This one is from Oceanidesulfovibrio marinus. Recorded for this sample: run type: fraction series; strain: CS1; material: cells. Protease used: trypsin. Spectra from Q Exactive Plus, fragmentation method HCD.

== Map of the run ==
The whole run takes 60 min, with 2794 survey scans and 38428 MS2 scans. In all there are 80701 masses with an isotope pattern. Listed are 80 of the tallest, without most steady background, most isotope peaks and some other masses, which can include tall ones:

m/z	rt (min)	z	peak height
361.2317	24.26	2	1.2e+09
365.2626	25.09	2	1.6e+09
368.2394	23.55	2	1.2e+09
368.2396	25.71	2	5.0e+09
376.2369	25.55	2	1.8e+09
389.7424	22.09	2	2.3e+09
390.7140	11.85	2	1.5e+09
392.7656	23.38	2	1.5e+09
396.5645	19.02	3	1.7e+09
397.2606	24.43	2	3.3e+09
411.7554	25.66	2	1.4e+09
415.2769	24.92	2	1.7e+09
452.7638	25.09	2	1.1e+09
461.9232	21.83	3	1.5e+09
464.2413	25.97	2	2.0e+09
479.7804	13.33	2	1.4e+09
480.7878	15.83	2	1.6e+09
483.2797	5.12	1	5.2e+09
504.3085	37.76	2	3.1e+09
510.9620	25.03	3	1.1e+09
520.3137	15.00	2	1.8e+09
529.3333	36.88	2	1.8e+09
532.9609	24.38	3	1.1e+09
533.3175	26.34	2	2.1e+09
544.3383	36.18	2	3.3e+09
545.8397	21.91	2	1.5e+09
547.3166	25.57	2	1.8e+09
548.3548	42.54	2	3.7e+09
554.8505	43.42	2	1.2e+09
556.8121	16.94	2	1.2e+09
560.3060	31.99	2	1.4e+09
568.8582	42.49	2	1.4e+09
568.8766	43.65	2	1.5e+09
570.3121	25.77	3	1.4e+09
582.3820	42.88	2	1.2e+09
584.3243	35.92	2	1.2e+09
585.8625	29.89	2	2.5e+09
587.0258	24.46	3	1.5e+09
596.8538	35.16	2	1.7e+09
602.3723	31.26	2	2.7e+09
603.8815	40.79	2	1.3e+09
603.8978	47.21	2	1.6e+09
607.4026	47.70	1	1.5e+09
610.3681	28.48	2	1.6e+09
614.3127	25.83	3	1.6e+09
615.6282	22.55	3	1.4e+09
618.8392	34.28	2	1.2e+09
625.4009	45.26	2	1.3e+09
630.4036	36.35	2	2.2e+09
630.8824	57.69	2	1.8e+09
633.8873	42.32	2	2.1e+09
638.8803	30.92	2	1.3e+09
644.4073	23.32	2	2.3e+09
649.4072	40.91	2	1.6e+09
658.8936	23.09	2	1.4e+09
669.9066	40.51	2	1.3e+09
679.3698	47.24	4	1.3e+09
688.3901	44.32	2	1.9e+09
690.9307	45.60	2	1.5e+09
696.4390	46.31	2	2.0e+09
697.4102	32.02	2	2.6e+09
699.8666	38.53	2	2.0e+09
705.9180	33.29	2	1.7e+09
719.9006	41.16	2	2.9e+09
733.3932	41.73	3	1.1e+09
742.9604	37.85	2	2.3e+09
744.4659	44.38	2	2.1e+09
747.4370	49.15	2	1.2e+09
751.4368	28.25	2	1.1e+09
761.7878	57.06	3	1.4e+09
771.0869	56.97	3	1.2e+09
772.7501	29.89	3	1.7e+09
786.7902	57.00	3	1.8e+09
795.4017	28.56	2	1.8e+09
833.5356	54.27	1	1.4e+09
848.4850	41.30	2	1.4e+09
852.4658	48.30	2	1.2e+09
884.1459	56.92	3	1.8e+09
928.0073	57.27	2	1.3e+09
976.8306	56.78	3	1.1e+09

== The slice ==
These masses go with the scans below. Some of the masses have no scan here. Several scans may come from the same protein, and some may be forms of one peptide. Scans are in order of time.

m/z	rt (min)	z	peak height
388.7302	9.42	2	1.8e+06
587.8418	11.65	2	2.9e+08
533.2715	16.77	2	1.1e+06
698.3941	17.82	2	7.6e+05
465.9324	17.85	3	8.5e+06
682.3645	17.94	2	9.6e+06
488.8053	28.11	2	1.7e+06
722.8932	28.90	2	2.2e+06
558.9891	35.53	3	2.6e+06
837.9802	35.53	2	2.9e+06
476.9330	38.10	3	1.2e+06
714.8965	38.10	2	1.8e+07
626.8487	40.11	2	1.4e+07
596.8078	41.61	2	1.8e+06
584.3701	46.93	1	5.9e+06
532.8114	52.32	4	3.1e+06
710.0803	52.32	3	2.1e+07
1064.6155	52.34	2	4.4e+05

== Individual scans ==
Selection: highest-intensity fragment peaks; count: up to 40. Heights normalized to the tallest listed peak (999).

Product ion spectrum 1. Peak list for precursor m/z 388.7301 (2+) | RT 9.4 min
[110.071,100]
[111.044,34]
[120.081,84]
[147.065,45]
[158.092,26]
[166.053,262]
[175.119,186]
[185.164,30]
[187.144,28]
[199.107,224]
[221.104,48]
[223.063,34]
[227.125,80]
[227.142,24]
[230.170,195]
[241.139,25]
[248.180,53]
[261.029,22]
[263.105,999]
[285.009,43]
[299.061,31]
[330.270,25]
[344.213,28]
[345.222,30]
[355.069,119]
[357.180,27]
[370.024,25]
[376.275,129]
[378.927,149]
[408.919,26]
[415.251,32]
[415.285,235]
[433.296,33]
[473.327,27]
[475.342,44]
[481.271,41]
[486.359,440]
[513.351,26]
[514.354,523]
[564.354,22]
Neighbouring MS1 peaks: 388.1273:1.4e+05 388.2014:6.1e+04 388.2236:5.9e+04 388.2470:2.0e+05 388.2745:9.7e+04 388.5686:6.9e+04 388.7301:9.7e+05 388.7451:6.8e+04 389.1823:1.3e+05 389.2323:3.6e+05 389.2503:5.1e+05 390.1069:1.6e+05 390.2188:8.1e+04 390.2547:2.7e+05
Ranked matches: not identified

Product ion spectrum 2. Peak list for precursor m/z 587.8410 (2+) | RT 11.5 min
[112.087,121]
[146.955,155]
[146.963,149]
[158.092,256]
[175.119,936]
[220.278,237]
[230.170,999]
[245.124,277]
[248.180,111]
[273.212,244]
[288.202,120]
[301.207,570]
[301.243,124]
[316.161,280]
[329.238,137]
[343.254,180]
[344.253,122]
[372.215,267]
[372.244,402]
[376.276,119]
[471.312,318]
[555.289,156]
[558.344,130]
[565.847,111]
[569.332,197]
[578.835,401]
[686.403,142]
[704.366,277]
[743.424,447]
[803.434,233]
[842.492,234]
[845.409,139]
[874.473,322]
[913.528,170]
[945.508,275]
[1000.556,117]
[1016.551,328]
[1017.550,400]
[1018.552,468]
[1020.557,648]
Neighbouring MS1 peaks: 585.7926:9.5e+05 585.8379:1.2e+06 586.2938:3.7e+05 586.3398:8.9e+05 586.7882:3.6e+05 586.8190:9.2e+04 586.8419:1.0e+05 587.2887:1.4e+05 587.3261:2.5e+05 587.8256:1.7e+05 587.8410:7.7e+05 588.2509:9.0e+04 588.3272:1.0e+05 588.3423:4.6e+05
Ranked matches:
* (+229.16)-AAVSQGVASR - very strong
Source protein: Anthranilate phosphoribosyltransferase (trpD, A0A6P1ZL23)
Peak identities:
[112.087,121] <imm. R-NH3>
[146.955,155] <?>
[146.963,149] <?>
[158.092,256] <y_1-NH3>
[175.119,936] <y_1>
[220.278,237] <?>
[230.170,999] <intact tag>
[245.124,277] <y_2-NH3>
[248.180,111] <?>
[273.212,244] <a_1>
[288.202,120] <?>
[301.207,570] <b_1>
[301.243,124] <?>
[316.161,280] <y_3-NH3>
[329.238,137] <?>
[343.254,180] <?>
[344.253,122] <a_2>
[372.215,267] <?>
[372.244,402] <b_2>
[376.276,119] <?>
[471.312,318] <b_3>
[555.289,156] <?>
[558.344,130] <b_4>
[565.847,111] <?>
[569.332,197] <?>
[578.835,401] <parent-H2O²⁺>
[686.403,142] <b_5>
[704.366,277] <y_7>
[743.424,447] <b_6>
[803.434,233] <y_8>
[842.492,234] <b_7>
[845.409,139] <?>
[874.473,322] <y_9>
[913.528,170] <b_8>
[945.508,275] <?>
[1000.556,117] <b_9>
[1016.551,328] <?>
[1017.550,400] <?>
[1018.552,468] <?>
[1020.557,648] <?>

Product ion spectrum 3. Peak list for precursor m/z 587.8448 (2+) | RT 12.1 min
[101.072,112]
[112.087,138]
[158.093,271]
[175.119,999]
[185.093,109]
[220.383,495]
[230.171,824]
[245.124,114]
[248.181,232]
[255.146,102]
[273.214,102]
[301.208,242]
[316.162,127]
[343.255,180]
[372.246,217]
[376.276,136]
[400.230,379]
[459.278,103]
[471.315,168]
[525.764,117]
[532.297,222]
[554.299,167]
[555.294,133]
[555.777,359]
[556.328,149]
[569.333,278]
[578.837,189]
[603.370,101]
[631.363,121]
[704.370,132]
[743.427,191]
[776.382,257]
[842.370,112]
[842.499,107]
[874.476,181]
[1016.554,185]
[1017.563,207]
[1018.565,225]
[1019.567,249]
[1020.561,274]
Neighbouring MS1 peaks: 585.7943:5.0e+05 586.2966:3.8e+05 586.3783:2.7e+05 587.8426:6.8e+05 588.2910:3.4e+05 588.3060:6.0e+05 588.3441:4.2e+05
Same precursor as scan 2. Shared peaks include that scan's b_1, b_2, b_3, b_6, b_7, y_1, y_7 and y_9.
Ranked matches:
* (+229.16)-AAVSQGVASR - strong
Source protein: Anthranilate phosphoribosyltransferase (trpD, A0A6P1ZL23)
Peak identities:
[101.072,112] <imm. Q>
[112.087,138] <imm. R-NH3>
[158.093,271] <y_1-NH3>
[175.119,999] <y_1>
[185.093,109] <?>
[220.383,495] <?>
[230.171,824] <intact tag>
[245.124,114] <y_2-NH3>
[248.181,232] <?>
[255.146,102] <?>
[273.214,102] <a_1>
[301.208,242] <b_1>
[316.162,127] <y_3-NH3>
[343.255,180] <?>
[372.246,217] <b_2>
[376.276,136] <?>
[400.230,379] <?>
[459.278,103] <?>
[471.315,168] <b_3>
[525.764,117] <?>
[532.297,222] <?>
[554.299,167] <?>
[555.294,133] <?>
[555.777,359] <?>
[556.328,149] <?>
[569.333,278] <?>
[578.837,189] <parent-H2O²⁺>
[603.370,101] <?>
[631.363,121] <?>
[704.370,132] <y_7>
[743.427,191] <b_6>
[776.382,257] <?>
[842.370,112] <?>
[842.499,107] <b_7>
[874.476,181] <y_9>
[1016.554,185] <?>
[1017.563,207] <?>
[1018.565,225] <?>
[1019.567,249] <?>
[1020.561,274] <?>

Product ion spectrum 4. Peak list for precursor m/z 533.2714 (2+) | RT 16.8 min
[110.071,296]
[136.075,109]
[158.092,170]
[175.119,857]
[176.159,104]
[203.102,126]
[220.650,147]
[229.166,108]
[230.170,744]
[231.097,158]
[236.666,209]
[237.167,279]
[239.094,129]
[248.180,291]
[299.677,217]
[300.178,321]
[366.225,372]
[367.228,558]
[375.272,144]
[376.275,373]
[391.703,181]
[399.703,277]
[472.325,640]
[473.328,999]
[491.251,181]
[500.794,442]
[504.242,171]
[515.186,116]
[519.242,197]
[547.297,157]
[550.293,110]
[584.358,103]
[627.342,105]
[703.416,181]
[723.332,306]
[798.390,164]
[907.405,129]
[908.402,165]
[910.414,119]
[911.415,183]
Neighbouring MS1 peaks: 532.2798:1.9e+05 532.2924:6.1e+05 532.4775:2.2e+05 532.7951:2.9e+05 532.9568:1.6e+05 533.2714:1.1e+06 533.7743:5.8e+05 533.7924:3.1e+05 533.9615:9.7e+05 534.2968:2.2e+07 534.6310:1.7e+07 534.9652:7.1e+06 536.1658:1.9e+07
Ranked matches:
* (+229.16)-C(+57.02)EFGPAR - strong
Source protein: Polysaccharide deacetylase (E8L03_00595, A0ABX6NCN2)
Peak identities:
[110.071,296] <?>
[136.075,109] <?>
[158.092,170] <y_1-NH3>
[175.119,857] <y_1>
[176.159,104] <?>
[203.102,126] <?>
[220.650,147] <?>
[229.166,108] <?>
[230.170,744] <intact tag>
[231.097,158] <?>
[236.666,209] <?>
[237.167,279] <?>
[239.094,129] <?>
[248.180,291] <?>
[299.677,217] <?>
[300.178,321] <?>
[366.225,372] <?>
[367.228,558] <?>
[375.272,144] <?>
[376.275,373] <?>
[391.703,181] <?>
[399.703,277] <?>
[472.325,640] <?>
[473.328,999] <?>
[491.251,181] <a_2>
[500.794,442] <?>
[504.242,171] <?>
[515.186,116] <?>
[519.242,197] <b_2>
[547.297,157] <y_5>
[550.293,110] <?>
[584.358,103] <?>
[627.342,105] <?>
[703.416,181] <?>
[723.332,306] <b_4>
[798.390,164] <?>
[907.405,129] <?>
[908.402,165] <?>
[910.414,119] <?>
[911.415,183] <?>

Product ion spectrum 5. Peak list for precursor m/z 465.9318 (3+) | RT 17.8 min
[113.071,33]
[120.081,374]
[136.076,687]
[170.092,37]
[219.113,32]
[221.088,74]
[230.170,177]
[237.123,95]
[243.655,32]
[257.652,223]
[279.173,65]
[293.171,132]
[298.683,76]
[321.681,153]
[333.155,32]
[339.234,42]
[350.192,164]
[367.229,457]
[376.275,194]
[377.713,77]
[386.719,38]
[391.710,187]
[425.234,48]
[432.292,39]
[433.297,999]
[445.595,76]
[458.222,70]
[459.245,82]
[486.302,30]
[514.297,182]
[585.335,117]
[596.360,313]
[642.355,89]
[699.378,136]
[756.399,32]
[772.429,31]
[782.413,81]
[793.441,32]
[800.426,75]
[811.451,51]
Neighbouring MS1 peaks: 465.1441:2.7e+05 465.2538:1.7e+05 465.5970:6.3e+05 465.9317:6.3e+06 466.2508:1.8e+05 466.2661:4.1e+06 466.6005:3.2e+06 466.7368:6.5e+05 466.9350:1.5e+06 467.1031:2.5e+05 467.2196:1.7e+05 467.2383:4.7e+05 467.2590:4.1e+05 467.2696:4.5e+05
Ranked matches:
* (+229.16)-HFAGGTYGK(+229.16) - very strong
Source protein: GyrI-like domain-containing protein (E8L03_16795, A0ABX6NKB6)
Peak identities:
[113.071,33] <?>
[120.081,374] <imm. F>
[136.076,687] <imm. Y>
[170.092,37] <?>
[219.113,32] <FA internal>
[221.088,74] <?>
[230.170,177] <intact tag>
[237.123,95] <?>
[243.655,32] <?>
[257.652,223] <b_2²⁺>
[279.173,65] <?>
[293.171,132] <b_3²⁺>
[298.683,76] <y_3²⁺>
[321.681,153] <b_4²⁺>
[333.155,32] <FAGG internal>
[339.234,42] <a_1>
[350.192,164] <b_5²⁺>
[367.229,457] <b_1>
[376.275,194] <y_1>
[377.713,77] <?>
[386.719,38] <?>
[391.710,187] <b_6-H2O²⁺>
[425.234,48] <?>
[432.292,39] <?>
[433.297,999] <y_2>
[445.595,76] <?>
[458.222,70] <?>
[459.245,82] <?>
[486.302,30] <a_2>
[514.297,182] <b_2>
[585.335,117] <b_3>
[596.360,313] <y_3>
[642.355,89] <b_4>
[699.378,136] <b_5>
[756.399,32] <?>
[772.429,31] <a_6>
[782.413,81] <b_6-H2O>
[793.441,32] <y_6-H2O>
[800.426,75] <b_6>
[811.451,51] <y_6>

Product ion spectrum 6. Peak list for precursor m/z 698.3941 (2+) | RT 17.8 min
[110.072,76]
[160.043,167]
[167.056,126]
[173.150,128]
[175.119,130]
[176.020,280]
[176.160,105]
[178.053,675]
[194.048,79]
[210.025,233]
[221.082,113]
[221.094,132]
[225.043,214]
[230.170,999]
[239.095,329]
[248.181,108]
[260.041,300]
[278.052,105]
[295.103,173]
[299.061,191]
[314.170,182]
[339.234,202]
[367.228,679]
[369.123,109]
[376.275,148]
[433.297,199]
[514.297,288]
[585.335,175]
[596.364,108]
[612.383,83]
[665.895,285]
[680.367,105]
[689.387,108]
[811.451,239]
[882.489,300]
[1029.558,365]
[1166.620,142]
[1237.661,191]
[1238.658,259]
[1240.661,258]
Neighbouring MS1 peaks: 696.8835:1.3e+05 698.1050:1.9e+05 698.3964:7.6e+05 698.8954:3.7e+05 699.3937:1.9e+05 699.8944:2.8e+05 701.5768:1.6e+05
Same neutral mass as scan 5, at another charge and at about the same time. Recurring here: scan 5's b_1, b_2, b_3, y_1, y_2, y_3 and y_6.
Ranked matches:
* (+229.16)-HFAGGTYGK(+229.16) - very strong
Source protein: GyrI-like domain-containing protein (E8L03_16795, A0ABX6NKB6)
Peak identities:
[110.072,76] <imm. H>
[160.043,167] <?>
[167.056,126] <?>
[173.150,128] <?>
[175.119,130] <?>
[176.020,280] <?>
[176.160,105] <?>
[178.053,675] <?>
[194.048,79] <?>
[210.025,233] <?>
[221.082,113] <?>
[221.094,132] <?>
[225.043,214] <?>
[230.170,999] <intact tag>
[239.095,329] <?>
[248.181,108] <?>
[260.041,300] <?>
[278.052,105] <?>
[295.103,173] <?>
[299.061,191] <?>
[314.170,182] <?>
[339.234,202] <a_1>
[367.228,679] <b_1>
[369.123,109] <?>
[376.275,148] <y_1>
[433.297,199] <y_2>
[514.297,288] <b_2>
[585.335,175] <b_3>
[596.364,108] <y_3>
[612.383,83] <?>
[665.895,285] <?>
[680.367,105] <?>
[689.387,108] <parent-H2O²⁺>
[811.451,239] <y_6>
[882.489,300] <y_7>
[1029.558,365] <y_8>
[1166.620,142] <?>
[1237.661,191] <?>
[1238.658,259] <?>
[1240.661,258] <?>

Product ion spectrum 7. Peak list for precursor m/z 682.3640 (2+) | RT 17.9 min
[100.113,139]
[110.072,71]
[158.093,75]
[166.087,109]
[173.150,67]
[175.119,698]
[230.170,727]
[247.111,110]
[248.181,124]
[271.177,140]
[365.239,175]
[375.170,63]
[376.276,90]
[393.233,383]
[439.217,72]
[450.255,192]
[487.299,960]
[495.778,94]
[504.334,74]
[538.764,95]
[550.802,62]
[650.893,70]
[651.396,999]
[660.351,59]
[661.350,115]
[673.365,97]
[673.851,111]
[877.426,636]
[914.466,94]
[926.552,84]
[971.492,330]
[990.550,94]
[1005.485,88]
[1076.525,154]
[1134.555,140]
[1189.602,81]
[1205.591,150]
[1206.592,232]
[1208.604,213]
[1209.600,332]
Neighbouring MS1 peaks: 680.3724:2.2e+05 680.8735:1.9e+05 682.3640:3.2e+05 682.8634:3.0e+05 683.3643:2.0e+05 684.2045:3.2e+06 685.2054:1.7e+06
Ranked matches:
* (+229.16)-YGPNTDQAIR - very strong
Source protein: Peptidoglycan binding domain-containing protein (E8L03_08195, A0ABX6NE79)
Peak identities:
[100.113,139] <?>
[110.072,71] <?>
[158.093,75] <y_1-NH3>
[166.087,109] <?>
[173.150,67] <?>
[175.119,698] <y_1>
[230.170,727] <intact tag>
[247.111,110] <?>
[248.181,124] <?>
[271.177,140] <y_2-NH3>
[365.239,175] <a_1>
[375.170,63] <?>
[376.276,90] <?>
[393.233,383] <b_1>
[439.217,72] <?>
[450.255,192] <b_2>
[487.299,960] <y_4>
[495.778,94] <?>
[504.334,74] <?>
[538.764,95] <?>
[550.802,62] <?>
[650.893,70] <?>
[651.396,999] <?>
[660.351,59] <?>
[661.350,115] <b_4>
[673.365,97] <?>
[673.851,111] <parent-NH3²⁺>
[877.426,636] <b_6>
[914.466,94] <y_8>
[926.552,84] <?>
[971.492,330] <y_9>
[990.550,94] <?>
[1005.485,88] <b_7>
[1076.525,154] <b_8>
[1134.555,140] <?>
[1189.602,81] <b_9>
[1205.591,150] <?>
[1206.592,232] <?>
[1208.604,213] <?>
[1209.600,332] <?>

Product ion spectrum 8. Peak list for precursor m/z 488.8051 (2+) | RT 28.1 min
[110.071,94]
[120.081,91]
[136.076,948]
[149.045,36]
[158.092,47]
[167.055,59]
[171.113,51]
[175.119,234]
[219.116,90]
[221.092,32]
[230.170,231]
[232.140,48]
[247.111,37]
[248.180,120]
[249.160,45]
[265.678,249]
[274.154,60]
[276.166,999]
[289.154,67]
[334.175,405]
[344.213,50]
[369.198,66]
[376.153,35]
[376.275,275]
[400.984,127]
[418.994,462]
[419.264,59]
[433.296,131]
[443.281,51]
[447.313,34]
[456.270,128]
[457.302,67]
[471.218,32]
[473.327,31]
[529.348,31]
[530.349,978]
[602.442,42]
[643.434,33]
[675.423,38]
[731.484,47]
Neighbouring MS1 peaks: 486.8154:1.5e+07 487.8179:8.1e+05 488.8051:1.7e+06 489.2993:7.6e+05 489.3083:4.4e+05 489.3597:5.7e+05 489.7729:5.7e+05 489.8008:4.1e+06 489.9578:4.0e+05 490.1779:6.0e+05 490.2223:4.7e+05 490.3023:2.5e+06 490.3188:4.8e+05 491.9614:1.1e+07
Ranked matches:
* LGYLPGK(+229.16) - very strong
Source protein: Peptidoglycan binding domain-containing protein (E8L03_08195, A0ABX6NE79)
Peak identities:
[110.071,94] <?>
[120.081,91] <?>
[136.076,948] <imm. Y>
[149.045,36] <?>
[158.092,47] <?>
[167.055,59] <?>
[171.113,51] <b_2>
[175.119,234] <?>
[219.116,90] <?>
[221.092,32] <GY internal>
[230.170,231] <intact tag>
[232.140,48] <?>
[247.111,37] <?>
[248.180,120] <?>
[249.160,45] <?>
[265.678,249] <?>
[274.154,60] <?>
[276.166,999] <?>
[289.154,67] <?>
[334.175,405] <b_3>
[344.213,50] <?>
[369.198,66] <?>
[376.153,35] <?>
[376.275,275] <y_1>
[400.984,127] <?>
[418.994,462] <?>
[419.264,59] <?>
[433.296,131] <y_2>
[443.281,51] <?>
[447.313,34] <?>
[456.270,128] <?>
[457.302,67] <?>
[471.218,32] <?>
[473.327,31] <?>
[529.348,31] <?>
[530.349,978] <y_3>
[602.442,42] <?>
[643.434,33] <y_4>
[675.423,38] <?>
[731.484,47] <?>

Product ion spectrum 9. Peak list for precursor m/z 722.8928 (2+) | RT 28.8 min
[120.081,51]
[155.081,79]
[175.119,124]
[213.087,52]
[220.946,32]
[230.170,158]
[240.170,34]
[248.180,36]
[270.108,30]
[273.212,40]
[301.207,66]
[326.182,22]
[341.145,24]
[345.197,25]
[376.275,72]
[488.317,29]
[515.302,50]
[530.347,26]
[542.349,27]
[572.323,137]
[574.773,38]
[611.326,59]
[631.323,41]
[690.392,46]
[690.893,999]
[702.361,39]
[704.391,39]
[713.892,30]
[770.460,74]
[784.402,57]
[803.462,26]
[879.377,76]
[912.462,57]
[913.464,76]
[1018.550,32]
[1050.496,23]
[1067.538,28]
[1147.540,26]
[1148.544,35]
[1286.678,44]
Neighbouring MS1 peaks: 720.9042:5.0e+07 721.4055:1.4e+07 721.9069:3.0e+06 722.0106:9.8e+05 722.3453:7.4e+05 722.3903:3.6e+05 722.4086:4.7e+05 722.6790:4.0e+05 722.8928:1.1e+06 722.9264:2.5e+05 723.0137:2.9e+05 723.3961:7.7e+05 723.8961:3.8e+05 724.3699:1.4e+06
Ranked matches:
* (+229.16)-AAGLLDM(+15.99)AGGPAR - strong
Source protein: Polysaccharide deacetylase (E8L03_00595, A0ABX6NCN2)
Peak identities:
[120.081,51] <?>
[155.081,79] <?>
[175.119,124] <y_1>
[213.087,52] <?>
[220.946,32] <?>
[230.170,158] <intact tag>
[240.170,34] <?>
[248.180,36] <?>
[270.108,30] <?>
[273.212,40] <a_1>
[301.207,66] <b_1>
[326.182,22] <y_3-NH3>
[341.145,24] <?>
[345.197,25] <?>
[376.275,72] <?>
[488.317,29] <?>
[515.302,50] <?>
[530.347,26] <?>
[542.349,27] <b_4>
[572.323,137] <?>
[574.773,38] <?>
[611.326,59] <y_7-CH4SO>
[631.323,41] <?>
[690.392,46] <?>
[690.893,999] <parent-CH4SO²⁺>
[702.361,39] <?>
[704.391,39] <?>
[713.892,30] <parent-H2O²⁺>
[770.460,74] <b_6>
[784.402,57] <?>
[803.462,26] <?>
[879.377,76] <?>
[912.462,57] <?>
[913.464,76] <?>
[1018.550,32] <?>
[1050.496,23] <?>
[1067.538,28] <?>
[1147.540,26] <?>
[1148.544,35] <?>
[1286.678,44] <?>

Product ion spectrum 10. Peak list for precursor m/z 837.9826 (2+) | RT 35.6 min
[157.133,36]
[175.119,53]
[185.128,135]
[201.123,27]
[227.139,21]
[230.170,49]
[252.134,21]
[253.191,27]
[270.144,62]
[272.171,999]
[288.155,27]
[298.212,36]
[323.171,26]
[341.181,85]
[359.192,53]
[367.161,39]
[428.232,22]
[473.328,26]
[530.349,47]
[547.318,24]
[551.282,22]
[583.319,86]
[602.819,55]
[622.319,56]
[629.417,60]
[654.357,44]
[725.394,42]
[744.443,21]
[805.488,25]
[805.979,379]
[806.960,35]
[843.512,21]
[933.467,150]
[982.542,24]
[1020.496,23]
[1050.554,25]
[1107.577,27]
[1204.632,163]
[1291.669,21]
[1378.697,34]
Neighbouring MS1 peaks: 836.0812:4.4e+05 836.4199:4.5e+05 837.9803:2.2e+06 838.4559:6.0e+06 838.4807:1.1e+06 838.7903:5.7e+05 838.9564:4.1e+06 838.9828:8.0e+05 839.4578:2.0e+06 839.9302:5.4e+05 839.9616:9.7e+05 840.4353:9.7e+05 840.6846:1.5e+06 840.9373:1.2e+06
Ranked matches:
* (+229.16)-M(+15.99)DVQIVDVGPK(+229.16) - strong
Source protein: GyrI-like domain-containing protein (E8L03_16795, A0ABX6NKB6)
Peak identities:
[157.133,36] <?>
[175.119,53] <?>
[185.128,135] <?>
[201.123,27] <?>
[227.139,21] <?>
[230.170,49] <intact tag>
[252.134,21] <?>
[253.191,27] <?>
[270.144,62] <?>
[272.171,999] <?>
[288.155,27] <?>
[298.212,36] <?>
[323.171,26] <?>
[341.181,85] <?>
[359.192,53] <?>
[367.161,39] <?>
[428.232,22] <b_2-CH4SO>
[473.328,26] <y_2>
[530.349,47] <y_3>
[547.318,24] <?>
[551.282,22] <?>
[583.319,86] <?>
[602.819,55] <?>
[622.319,56] <?>
[629.417,60] <y_4>
[654.357,44] <?>
[725.394,42] <?>
[744.443,21] <y_5>
[805.488,25] <?>
[805.979,379] <parent-CH4SO²⁺>
[806.960,35] <?>
[843.512,21] <y_6>
[933.467,150] <?>
[982.542,24] <b_7-CH4SO>
[1020.496,23] <?>
[1050.554,25] <?>
[1107.577,27] <?>
[1204.632,163] <?>
[1291.669,21] <?>
[1378.697,34] <?>

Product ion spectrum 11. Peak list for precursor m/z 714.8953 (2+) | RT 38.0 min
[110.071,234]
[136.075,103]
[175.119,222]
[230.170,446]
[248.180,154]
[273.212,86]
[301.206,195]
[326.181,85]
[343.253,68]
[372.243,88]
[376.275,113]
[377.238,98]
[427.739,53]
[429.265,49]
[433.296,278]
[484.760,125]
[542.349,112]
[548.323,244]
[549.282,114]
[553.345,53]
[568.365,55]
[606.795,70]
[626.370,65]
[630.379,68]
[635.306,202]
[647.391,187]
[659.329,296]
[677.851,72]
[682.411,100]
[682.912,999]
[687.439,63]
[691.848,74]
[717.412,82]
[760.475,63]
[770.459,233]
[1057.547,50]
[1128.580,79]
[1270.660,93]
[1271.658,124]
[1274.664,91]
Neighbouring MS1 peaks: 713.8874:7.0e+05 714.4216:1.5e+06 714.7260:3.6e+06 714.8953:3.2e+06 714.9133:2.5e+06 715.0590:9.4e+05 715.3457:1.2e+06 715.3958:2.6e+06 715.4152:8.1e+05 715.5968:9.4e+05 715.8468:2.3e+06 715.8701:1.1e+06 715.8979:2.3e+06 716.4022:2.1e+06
Compared with scan 9, the neutral mass is about 15.99 Da lighter. Shared peaks include that scan's b_1, b_4, b_6 and y_1.
Ranked matches:
* (+229.16)-AAGLLDMAGGPAR - very strong
Source protein: Polysaccharide deacetylase (E8L03_00595, A0ABX6NCN2)
Peak identities:
[110.071,234] <?>
[136.075,103] <?>
[175.119,222] <y_1>
[230.170,446] <intact tag>
[248.180,154] <?>
[273.212,86] <a_1>
[301.206,195] <b_1>
[326.181,85] <y_3-NH3>
[343.253,68] <?>
[372.243,88] <b_2>
[376.275,113] <?>
[377.238,98] <?>
[427.739,53] <?>
[429.265,49] <b_3>
[433.296,278] <?>
[484.760,125] <?>
[542.349,112] <b_4>
[548.323,244] <?>
[549.282,114] <?>
[553.345,53] <?>
[568.365,55] <?>
[606.795,70] <?>
[626.370,65] <?>
[630.379,68] <?>
[635.306,202] <?>
[647.391,187] <?>
[659.329,296] <y_7>
[677.851,72] <?>
[682.411,100] <?>
[682.912,999] <?>
[687.439,63] <?>
[691.848,74] <?>
[717.412,82] <?>
[760.475,63] <?>
[770.459,233] <b_6>
[1057.547,50] <y_11>
[1128.580,79] <y_12>
[1270.660,93] <?>
[1271.658,124] <?>
[1274.664,91] <?>

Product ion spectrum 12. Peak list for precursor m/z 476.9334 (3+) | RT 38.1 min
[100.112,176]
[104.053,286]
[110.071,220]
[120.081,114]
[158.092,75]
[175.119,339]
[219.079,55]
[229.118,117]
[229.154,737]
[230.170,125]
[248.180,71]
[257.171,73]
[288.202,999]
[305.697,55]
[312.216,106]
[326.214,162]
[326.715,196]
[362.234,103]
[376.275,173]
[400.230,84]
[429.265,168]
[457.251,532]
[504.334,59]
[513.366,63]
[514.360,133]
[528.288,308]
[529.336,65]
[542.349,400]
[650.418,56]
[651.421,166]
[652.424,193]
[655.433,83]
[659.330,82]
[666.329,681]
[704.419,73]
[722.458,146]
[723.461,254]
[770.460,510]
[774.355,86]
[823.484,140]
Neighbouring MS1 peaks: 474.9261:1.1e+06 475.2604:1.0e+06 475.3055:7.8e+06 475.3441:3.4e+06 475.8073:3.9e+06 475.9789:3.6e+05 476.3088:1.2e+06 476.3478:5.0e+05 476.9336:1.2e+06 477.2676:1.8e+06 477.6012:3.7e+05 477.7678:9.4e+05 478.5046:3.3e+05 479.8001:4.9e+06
The same neutral mass as scan 11, at another charge and at about the same time. The peaks in common include that scan's b_3, b_4, b_6, y_1 and y_7.
Ranked matches:
* (+229.16)-AAGLLDMAGGPAR - very strong
Source protein: Polysaccharide deacetylase (E8L03_00595, A0ABX6NCN2)
Peak identities:
[100.112,176] <?>
[104.053,286] <imm. M>
[110.071,220] <?>
[120.081,114] <?>
[158.092,75] <y_1-NH3>
[175.119,339] <y_1>
[219.079,55] <?>
[229.118,117] <?>
[229.154,737] <?>
[230.170,125] <intact tag>
[248.180,71] <?>
[257.171,73] <?>
[288.202,999] <?>
[305.697,55] <?>
[312.216,106] <?>
[326.214,162] <?>
[326.715,196] <?>
[362.234,103] <?>
[376.275,173] <?>
[400.230,84] <y_4>
[429.265,168] <b_3>
[457.251,532] <y_5>
[504.334,59] <?>
[513.366,63] <?>
[514.360,133] <?>
[528.288,308] <y_6>
[529.336,65] <?>
[542.349,400] <b_4>
[650.418,56] <?>
[651.421,166] <?>
[652.424,193] <?>
[655.433,83] <b_5>
[659.330,82] <y_7>
[666.329,681] <?>
[704.419,73] <?>
[722.458,146] <?>
[723.461,254] <?>
[770.460,510] <b_6>
[774.355,86] <y_8>
[823.484,140] <?>

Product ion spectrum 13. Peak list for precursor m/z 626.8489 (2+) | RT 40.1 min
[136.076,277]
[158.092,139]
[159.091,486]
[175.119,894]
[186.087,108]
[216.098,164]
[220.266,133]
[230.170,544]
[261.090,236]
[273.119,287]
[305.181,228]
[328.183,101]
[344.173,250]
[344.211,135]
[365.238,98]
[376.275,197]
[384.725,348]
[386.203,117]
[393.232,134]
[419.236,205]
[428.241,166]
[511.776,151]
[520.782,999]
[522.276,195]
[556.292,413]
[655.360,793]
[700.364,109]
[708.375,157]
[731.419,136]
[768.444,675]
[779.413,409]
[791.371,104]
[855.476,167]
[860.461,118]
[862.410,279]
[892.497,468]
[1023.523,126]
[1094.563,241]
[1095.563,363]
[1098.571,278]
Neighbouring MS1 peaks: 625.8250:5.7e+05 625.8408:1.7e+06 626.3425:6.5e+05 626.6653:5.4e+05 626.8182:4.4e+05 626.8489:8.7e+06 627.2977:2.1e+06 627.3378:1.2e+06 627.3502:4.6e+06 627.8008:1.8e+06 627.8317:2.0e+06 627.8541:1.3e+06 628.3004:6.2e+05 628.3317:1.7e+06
Ranked matches:
* (+229.16)-YEVSALWR - very strong
Source protein: Polysaccharide deacetylase (E8L03_00595, A0ABX6NCN2)
Peak identities:
[136.076,277] <imm. Y>
[158.092,139] <y_1-NH3>
[159.091,486] <imm. W>
[175.119,894] <y_1>
[186.087,108] <?>
[216.098,164] <?>
[220.266,133] <?>
[230.170,544] <intact tag>
[261.090,236] <?>
[273.119,287] <?>
[305.181,228] <?>
[328.183,101] <?>
[344.173,250] <y_2-NH3>
[344.211,135] <?>
[365.238,98] <a_1>
[376.275,197] <?>
[384.725,348] <?>
[386.203,117] <?>
[393.232,134] <b_1>
[419.236,205] <?>
[428.241,166] <?>
[511.776,151] <?>
[520.782,999] <?>
[522.276,195] <b_2>
[556.292,413] <?>
[655.360,793] <?>
[700.364,109] <?>
[708.375,157] <b_4>
[731.419,136] <y_6>
[768.444,675] <?>
[779.413,409] <b_5>
[791.371,104] <?>
[855.476,167] <?>
[860.461,118] <y_7>
[862.410,279] <?>
[892.497,468] <b_6>
[1023.523,126] <?>
[1094.563,241] <?>
[1095.563,363] <?>
[1098.571,278] <?>

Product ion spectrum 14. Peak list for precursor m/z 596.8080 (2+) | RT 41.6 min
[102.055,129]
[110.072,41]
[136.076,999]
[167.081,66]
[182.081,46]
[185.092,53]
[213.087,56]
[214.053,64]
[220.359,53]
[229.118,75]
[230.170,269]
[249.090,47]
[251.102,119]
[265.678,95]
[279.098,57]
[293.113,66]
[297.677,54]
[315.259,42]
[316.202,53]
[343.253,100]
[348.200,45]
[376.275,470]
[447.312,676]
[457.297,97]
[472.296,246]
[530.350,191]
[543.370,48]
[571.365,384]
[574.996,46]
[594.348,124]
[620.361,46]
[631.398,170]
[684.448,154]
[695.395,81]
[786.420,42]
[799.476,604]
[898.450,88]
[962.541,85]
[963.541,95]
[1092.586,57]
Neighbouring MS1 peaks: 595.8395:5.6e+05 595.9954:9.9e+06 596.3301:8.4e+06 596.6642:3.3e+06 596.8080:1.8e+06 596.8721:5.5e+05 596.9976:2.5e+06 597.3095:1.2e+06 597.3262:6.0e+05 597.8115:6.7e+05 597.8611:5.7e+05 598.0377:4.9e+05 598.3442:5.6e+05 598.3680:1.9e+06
Ranked matches:
* (+229.16)-QVYYDLY - weak
Source protein: GyrI-like domain-containing protein (E8L03_16795, A0ABX6NKB6), if the peptide is right
Peak identities:
[102.055,129] <?>
[110.072,41] <?>
[136.076,999] <imm. Y>
[167.081,66] <?>
[182.081,46] <y_1>
[185.092,53] <?>
[213.087,56] <?>
[214.053,64] <?>
[220.359,53] <?>
[229.118,75] <?>
[230.170,269] <intact tag>
[249.090,47] <?>
[251.102,119] <?>
[265.678,95] <?>
[279.098,57] <?>
[293.113,66] <?>
[297.677,54] <?>
[315.259,42] <?>
[316.202,53] <?>
[343.253,100] <?>
[348.200,45] <?>
[376.275,470] <?>
[447.312,676] <?>
[457.297,97] <b_2>
[472.296,246] <?>
[530.350,191] <?>
[543.370,48] <?>
[571.365,384] <?>
[574.996,46] <?>
[594.348,124] <?>
[620.361,46] <b_3>
[631.398,170] <?>
[684.448,154] <?>
[695.395,81] <?>
[786.420,42] <?>
[799.476,604] <?>
[898.450,88] <b_5>
[962.541,85] <?>
[963.541,95] <?>
[1092.586,57] <?>

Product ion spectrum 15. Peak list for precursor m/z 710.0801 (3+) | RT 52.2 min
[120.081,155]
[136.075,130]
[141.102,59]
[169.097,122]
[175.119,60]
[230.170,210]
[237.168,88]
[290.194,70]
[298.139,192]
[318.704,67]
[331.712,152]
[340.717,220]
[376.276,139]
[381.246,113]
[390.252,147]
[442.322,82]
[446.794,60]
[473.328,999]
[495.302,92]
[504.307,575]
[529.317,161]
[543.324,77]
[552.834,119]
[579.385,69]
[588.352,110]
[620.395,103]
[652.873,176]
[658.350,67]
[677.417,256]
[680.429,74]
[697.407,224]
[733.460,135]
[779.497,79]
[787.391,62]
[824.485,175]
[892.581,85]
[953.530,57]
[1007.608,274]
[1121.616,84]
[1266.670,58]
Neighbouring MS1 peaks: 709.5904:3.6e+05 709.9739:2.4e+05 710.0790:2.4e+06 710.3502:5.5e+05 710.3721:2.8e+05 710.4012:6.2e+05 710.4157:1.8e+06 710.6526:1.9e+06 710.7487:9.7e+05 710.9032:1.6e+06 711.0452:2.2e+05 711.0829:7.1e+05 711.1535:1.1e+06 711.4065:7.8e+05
Ranked matches:
* (+229.16)-LVHTVLDPAEFGFPK(+229.16) - very strong
Source protein: Anthranilate phosphoribosyltransferase (trpD, A0A6P1ZL23)
Peak identities:
[120.081,155] <imm. F>
[136.075,130] <?>
[141.102,59] <PA-CO internal>
[169.097,122] <PA internal>
[175.119,60] <?>
[230.170,210] <intact tag>
[237.168,88] <y_2²⁺>
[290.194,70] <b_3²⁺>
[298.139,192] <PAE internal>
[318.704,67] <?>
[331.712,152] <b_4-H2O²⁺>
[340.717,220] <b_4²⁺>
[376.276,139] <y_1>
[381.246,113] <b_5-H2O²⁺>
[390.252,147] <b_5²⁺>
[442.322,82] <b_2>
[446.794,60] <b_6²⁺>
[473.328,999] <y_2>
[495.302,92] <b_7-H2O²⁺>
[504.307,575] <b_7²⁺>
[529.317,161] <?>
[543.324,77] <?>
[552.834,119] <b_8²⁺>
[579.385,69] <b_3>
[588.352,110] <b_9²⁺>
[620.395,103] <y_3>
[652.873,176] <b_10²⁺>
[658.350,67] <?>
[677.417,256] <y_4>
[680.429,74] <b_4>
[697.407,224] <?>
[733.460,135] <?>
[779.497,79] <b_5>
[787.391,62] <?>
[824.485,175] <y_5>
[892.581,85] <b_6>
[953.530,57] <y_6>
[1007.608,274] <b_7>
[1121.616,84] <y_8>
[1266.670,58] <?>

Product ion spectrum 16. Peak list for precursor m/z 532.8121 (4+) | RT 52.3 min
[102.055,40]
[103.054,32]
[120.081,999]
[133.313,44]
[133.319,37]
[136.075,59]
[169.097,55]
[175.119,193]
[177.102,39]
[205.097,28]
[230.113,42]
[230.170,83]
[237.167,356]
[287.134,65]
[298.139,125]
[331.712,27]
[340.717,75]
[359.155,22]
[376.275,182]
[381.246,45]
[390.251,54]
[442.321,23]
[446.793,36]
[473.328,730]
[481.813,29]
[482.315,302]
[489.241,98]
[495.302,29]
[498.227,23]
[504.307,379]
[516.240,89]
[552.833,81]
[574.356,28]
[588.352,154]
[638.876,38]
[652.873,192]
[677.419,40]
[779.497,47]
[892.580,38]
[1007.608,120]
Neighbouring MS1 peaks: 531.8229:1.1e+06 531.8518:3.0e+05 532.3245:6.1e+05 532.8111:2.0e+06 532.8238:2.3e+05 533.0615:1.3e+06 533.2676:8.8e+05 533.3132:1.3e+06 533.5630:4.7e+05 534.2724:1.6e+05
The same neutral mass as scan 15, at another charge and at about the same time. Shared peaks include scan 15's b_7²⁺, b_8²⁺, b_9²⁺, b_10²⁺, y_1, y_2, y_2²⁺ and y_4.
Ranked matches:
* (+229.16)-LVHTVLDPAEFGFPK(+229.16) - very strong
Source protein: Anthranilate phosphoribosyltransferase (trpD, A0A6P1ZL23)
Peak identities:
[102.055,40] <imm. E>
[103.054,32] <?>
[120.081,999] <imm. F>
[133.313,44] <?>
[133.319,37] <?>
[136.075,59] <?>
[169.097,55] <PA internal>
[175.119,193] <?>
[177.102,39] <FG-CO internal>
[205.097,28] <FG internal>
[230.113,42] <?>
[230.170,83] <intact tag>
[237.167,356] <y_2²⁺>
[287.134,65] <?>
[298.139,125] <PAE internal>
[331.712,27] <b_4-H2O²⁺>
[340.717,75] <b_4²⁺>
[359.155,22] <?>
[376.275,182] <y_1>
[381.246,45] <b_5-H2O²⁺>
[390.251,54] <b_5²⁺>
[442.321,23] <b_2>
[446.793,36] <b_6²⁺>
[473.328,730] <y_2>
[481.813,29] <?>
[482.315,302] <?>
[489.241,98] <?>
[495.302,29] <b_7-H2O²⁺>
[498.227,23] <?>
[504.307,379] <b_7²⁺>
[516.240,89] <?>
[552.833,81] <b_8²⁺>
[574.356,28] <?>
[588.352,154] <b_9²⁺>
[638.876,38] <?>
[652.873,192] <b_10²⁺>
[677.419,40] <y_4>
[779.497,47] <b_5>
[892.580,38] <b_6>
[1007.608,120] <b_7>

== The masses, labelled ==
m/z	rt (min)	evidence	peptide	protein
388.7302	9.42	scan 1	no label	-
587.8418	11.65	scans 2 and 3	(+229.16)-AAVSQGVASR	trpD
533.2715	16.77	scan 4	(+229.16)-C(+57.02)EFGPAR	Polysaccharide deacetylase (A0ABX6NCN2)
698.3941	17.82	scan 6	(+229.16)-HFAGGTYGK(+229.16)	GyrI-like domain-containing protein (A0ABX6NKB6)
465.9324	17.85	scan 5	(+229.16)-HFAGGTYGK(+229.16)	GyrI-like domain-containing protein (A0ABX6NKB6)
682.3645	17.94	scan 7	(+229.16)-YGPNTDQAIR	Peptidoglycan binding domain-containing protein (A0ABX6NE79)
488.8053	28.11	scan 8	LGYLPGK(+229.16)	Peptidoglycan binding domain-containing protein (A0ABX6NE79)
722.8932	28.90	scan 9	(+229.16)-AAGLLDM(+15.99)AGGPAR	Polysaccharide deacetylase (A0ABX6NCN2)
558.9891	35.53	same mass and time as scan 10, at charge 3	(+229.16)-M(+15.99)DVQIVDVGPK(+229.16)	GyrI-like domain-containing protein (A0ABX6NKB6)
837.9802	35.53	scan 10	(+229.16)-M(+15.99)DVQIVDVGPK(+229.16)	GyrI-like domain-containing protein (A0ABX6NKB6)
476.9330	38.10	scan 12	(+229.16)-AAGLLDMAGGPAR	Polysaccharide deacetylase (A0ABX6NCN2)
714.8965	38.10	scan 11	(+229.16)-AAGLLDMAGGPAR	Polysaccharide deacetylase (A0ABX6NCN2)
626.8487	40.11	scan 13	(+229.16)-YEVSALWR	Polysaccharide deacetylase (A0ABX6NCN2)
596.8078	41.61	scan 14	(+229.16)-QVYYDLY (only a guess)	GyrI-like domain-containing protein (A0ABX6NKB6), if the peptide is right
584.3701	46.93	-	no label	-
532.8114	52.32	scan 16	(+229.16)-LVHTVLDPAEFGFPK(+229.16)	trpD
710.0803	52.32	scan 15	(+229.16)-LVHTVLDPAEFGFPK(+229.16)	trpD
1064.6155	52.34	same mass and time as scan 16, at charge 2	(+229.16)-LVHTVLDPAEFGFPK(+229.16)	trpD

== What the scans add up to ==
- Scans 2, 3, 15 and 16: 2 peptides of Anthranilate phosphoribosyltransferase (trpD, A0A6P1ZL23). These scans cover residues 253-267 and 327-336 of its 339 residues.
- Scans 4, 9, 11, 12 and 13: 3 peptides of Polysaccharide deacetylase (E8L03_00595, A0ABX6NCN2). These scans cover residues 5-12, 85-97 and 126-132 of its 275 residues.
- Scans 5, 6 and 10: 2 peptides of GyrI-like domain-containing protein (E8L03_16795, A0ABX6NKB6). These scans cover residues 1-11 and 86-94 of its 153 residues. Scan 14 may belong here too.
- Scans 7 and 8: 2 peptides of Peptidoglycan binding domain-containing protein (E8L03_08195, A0ABX6NE79). These scans cover residues 101-107 and 112-121 of its 670 residues.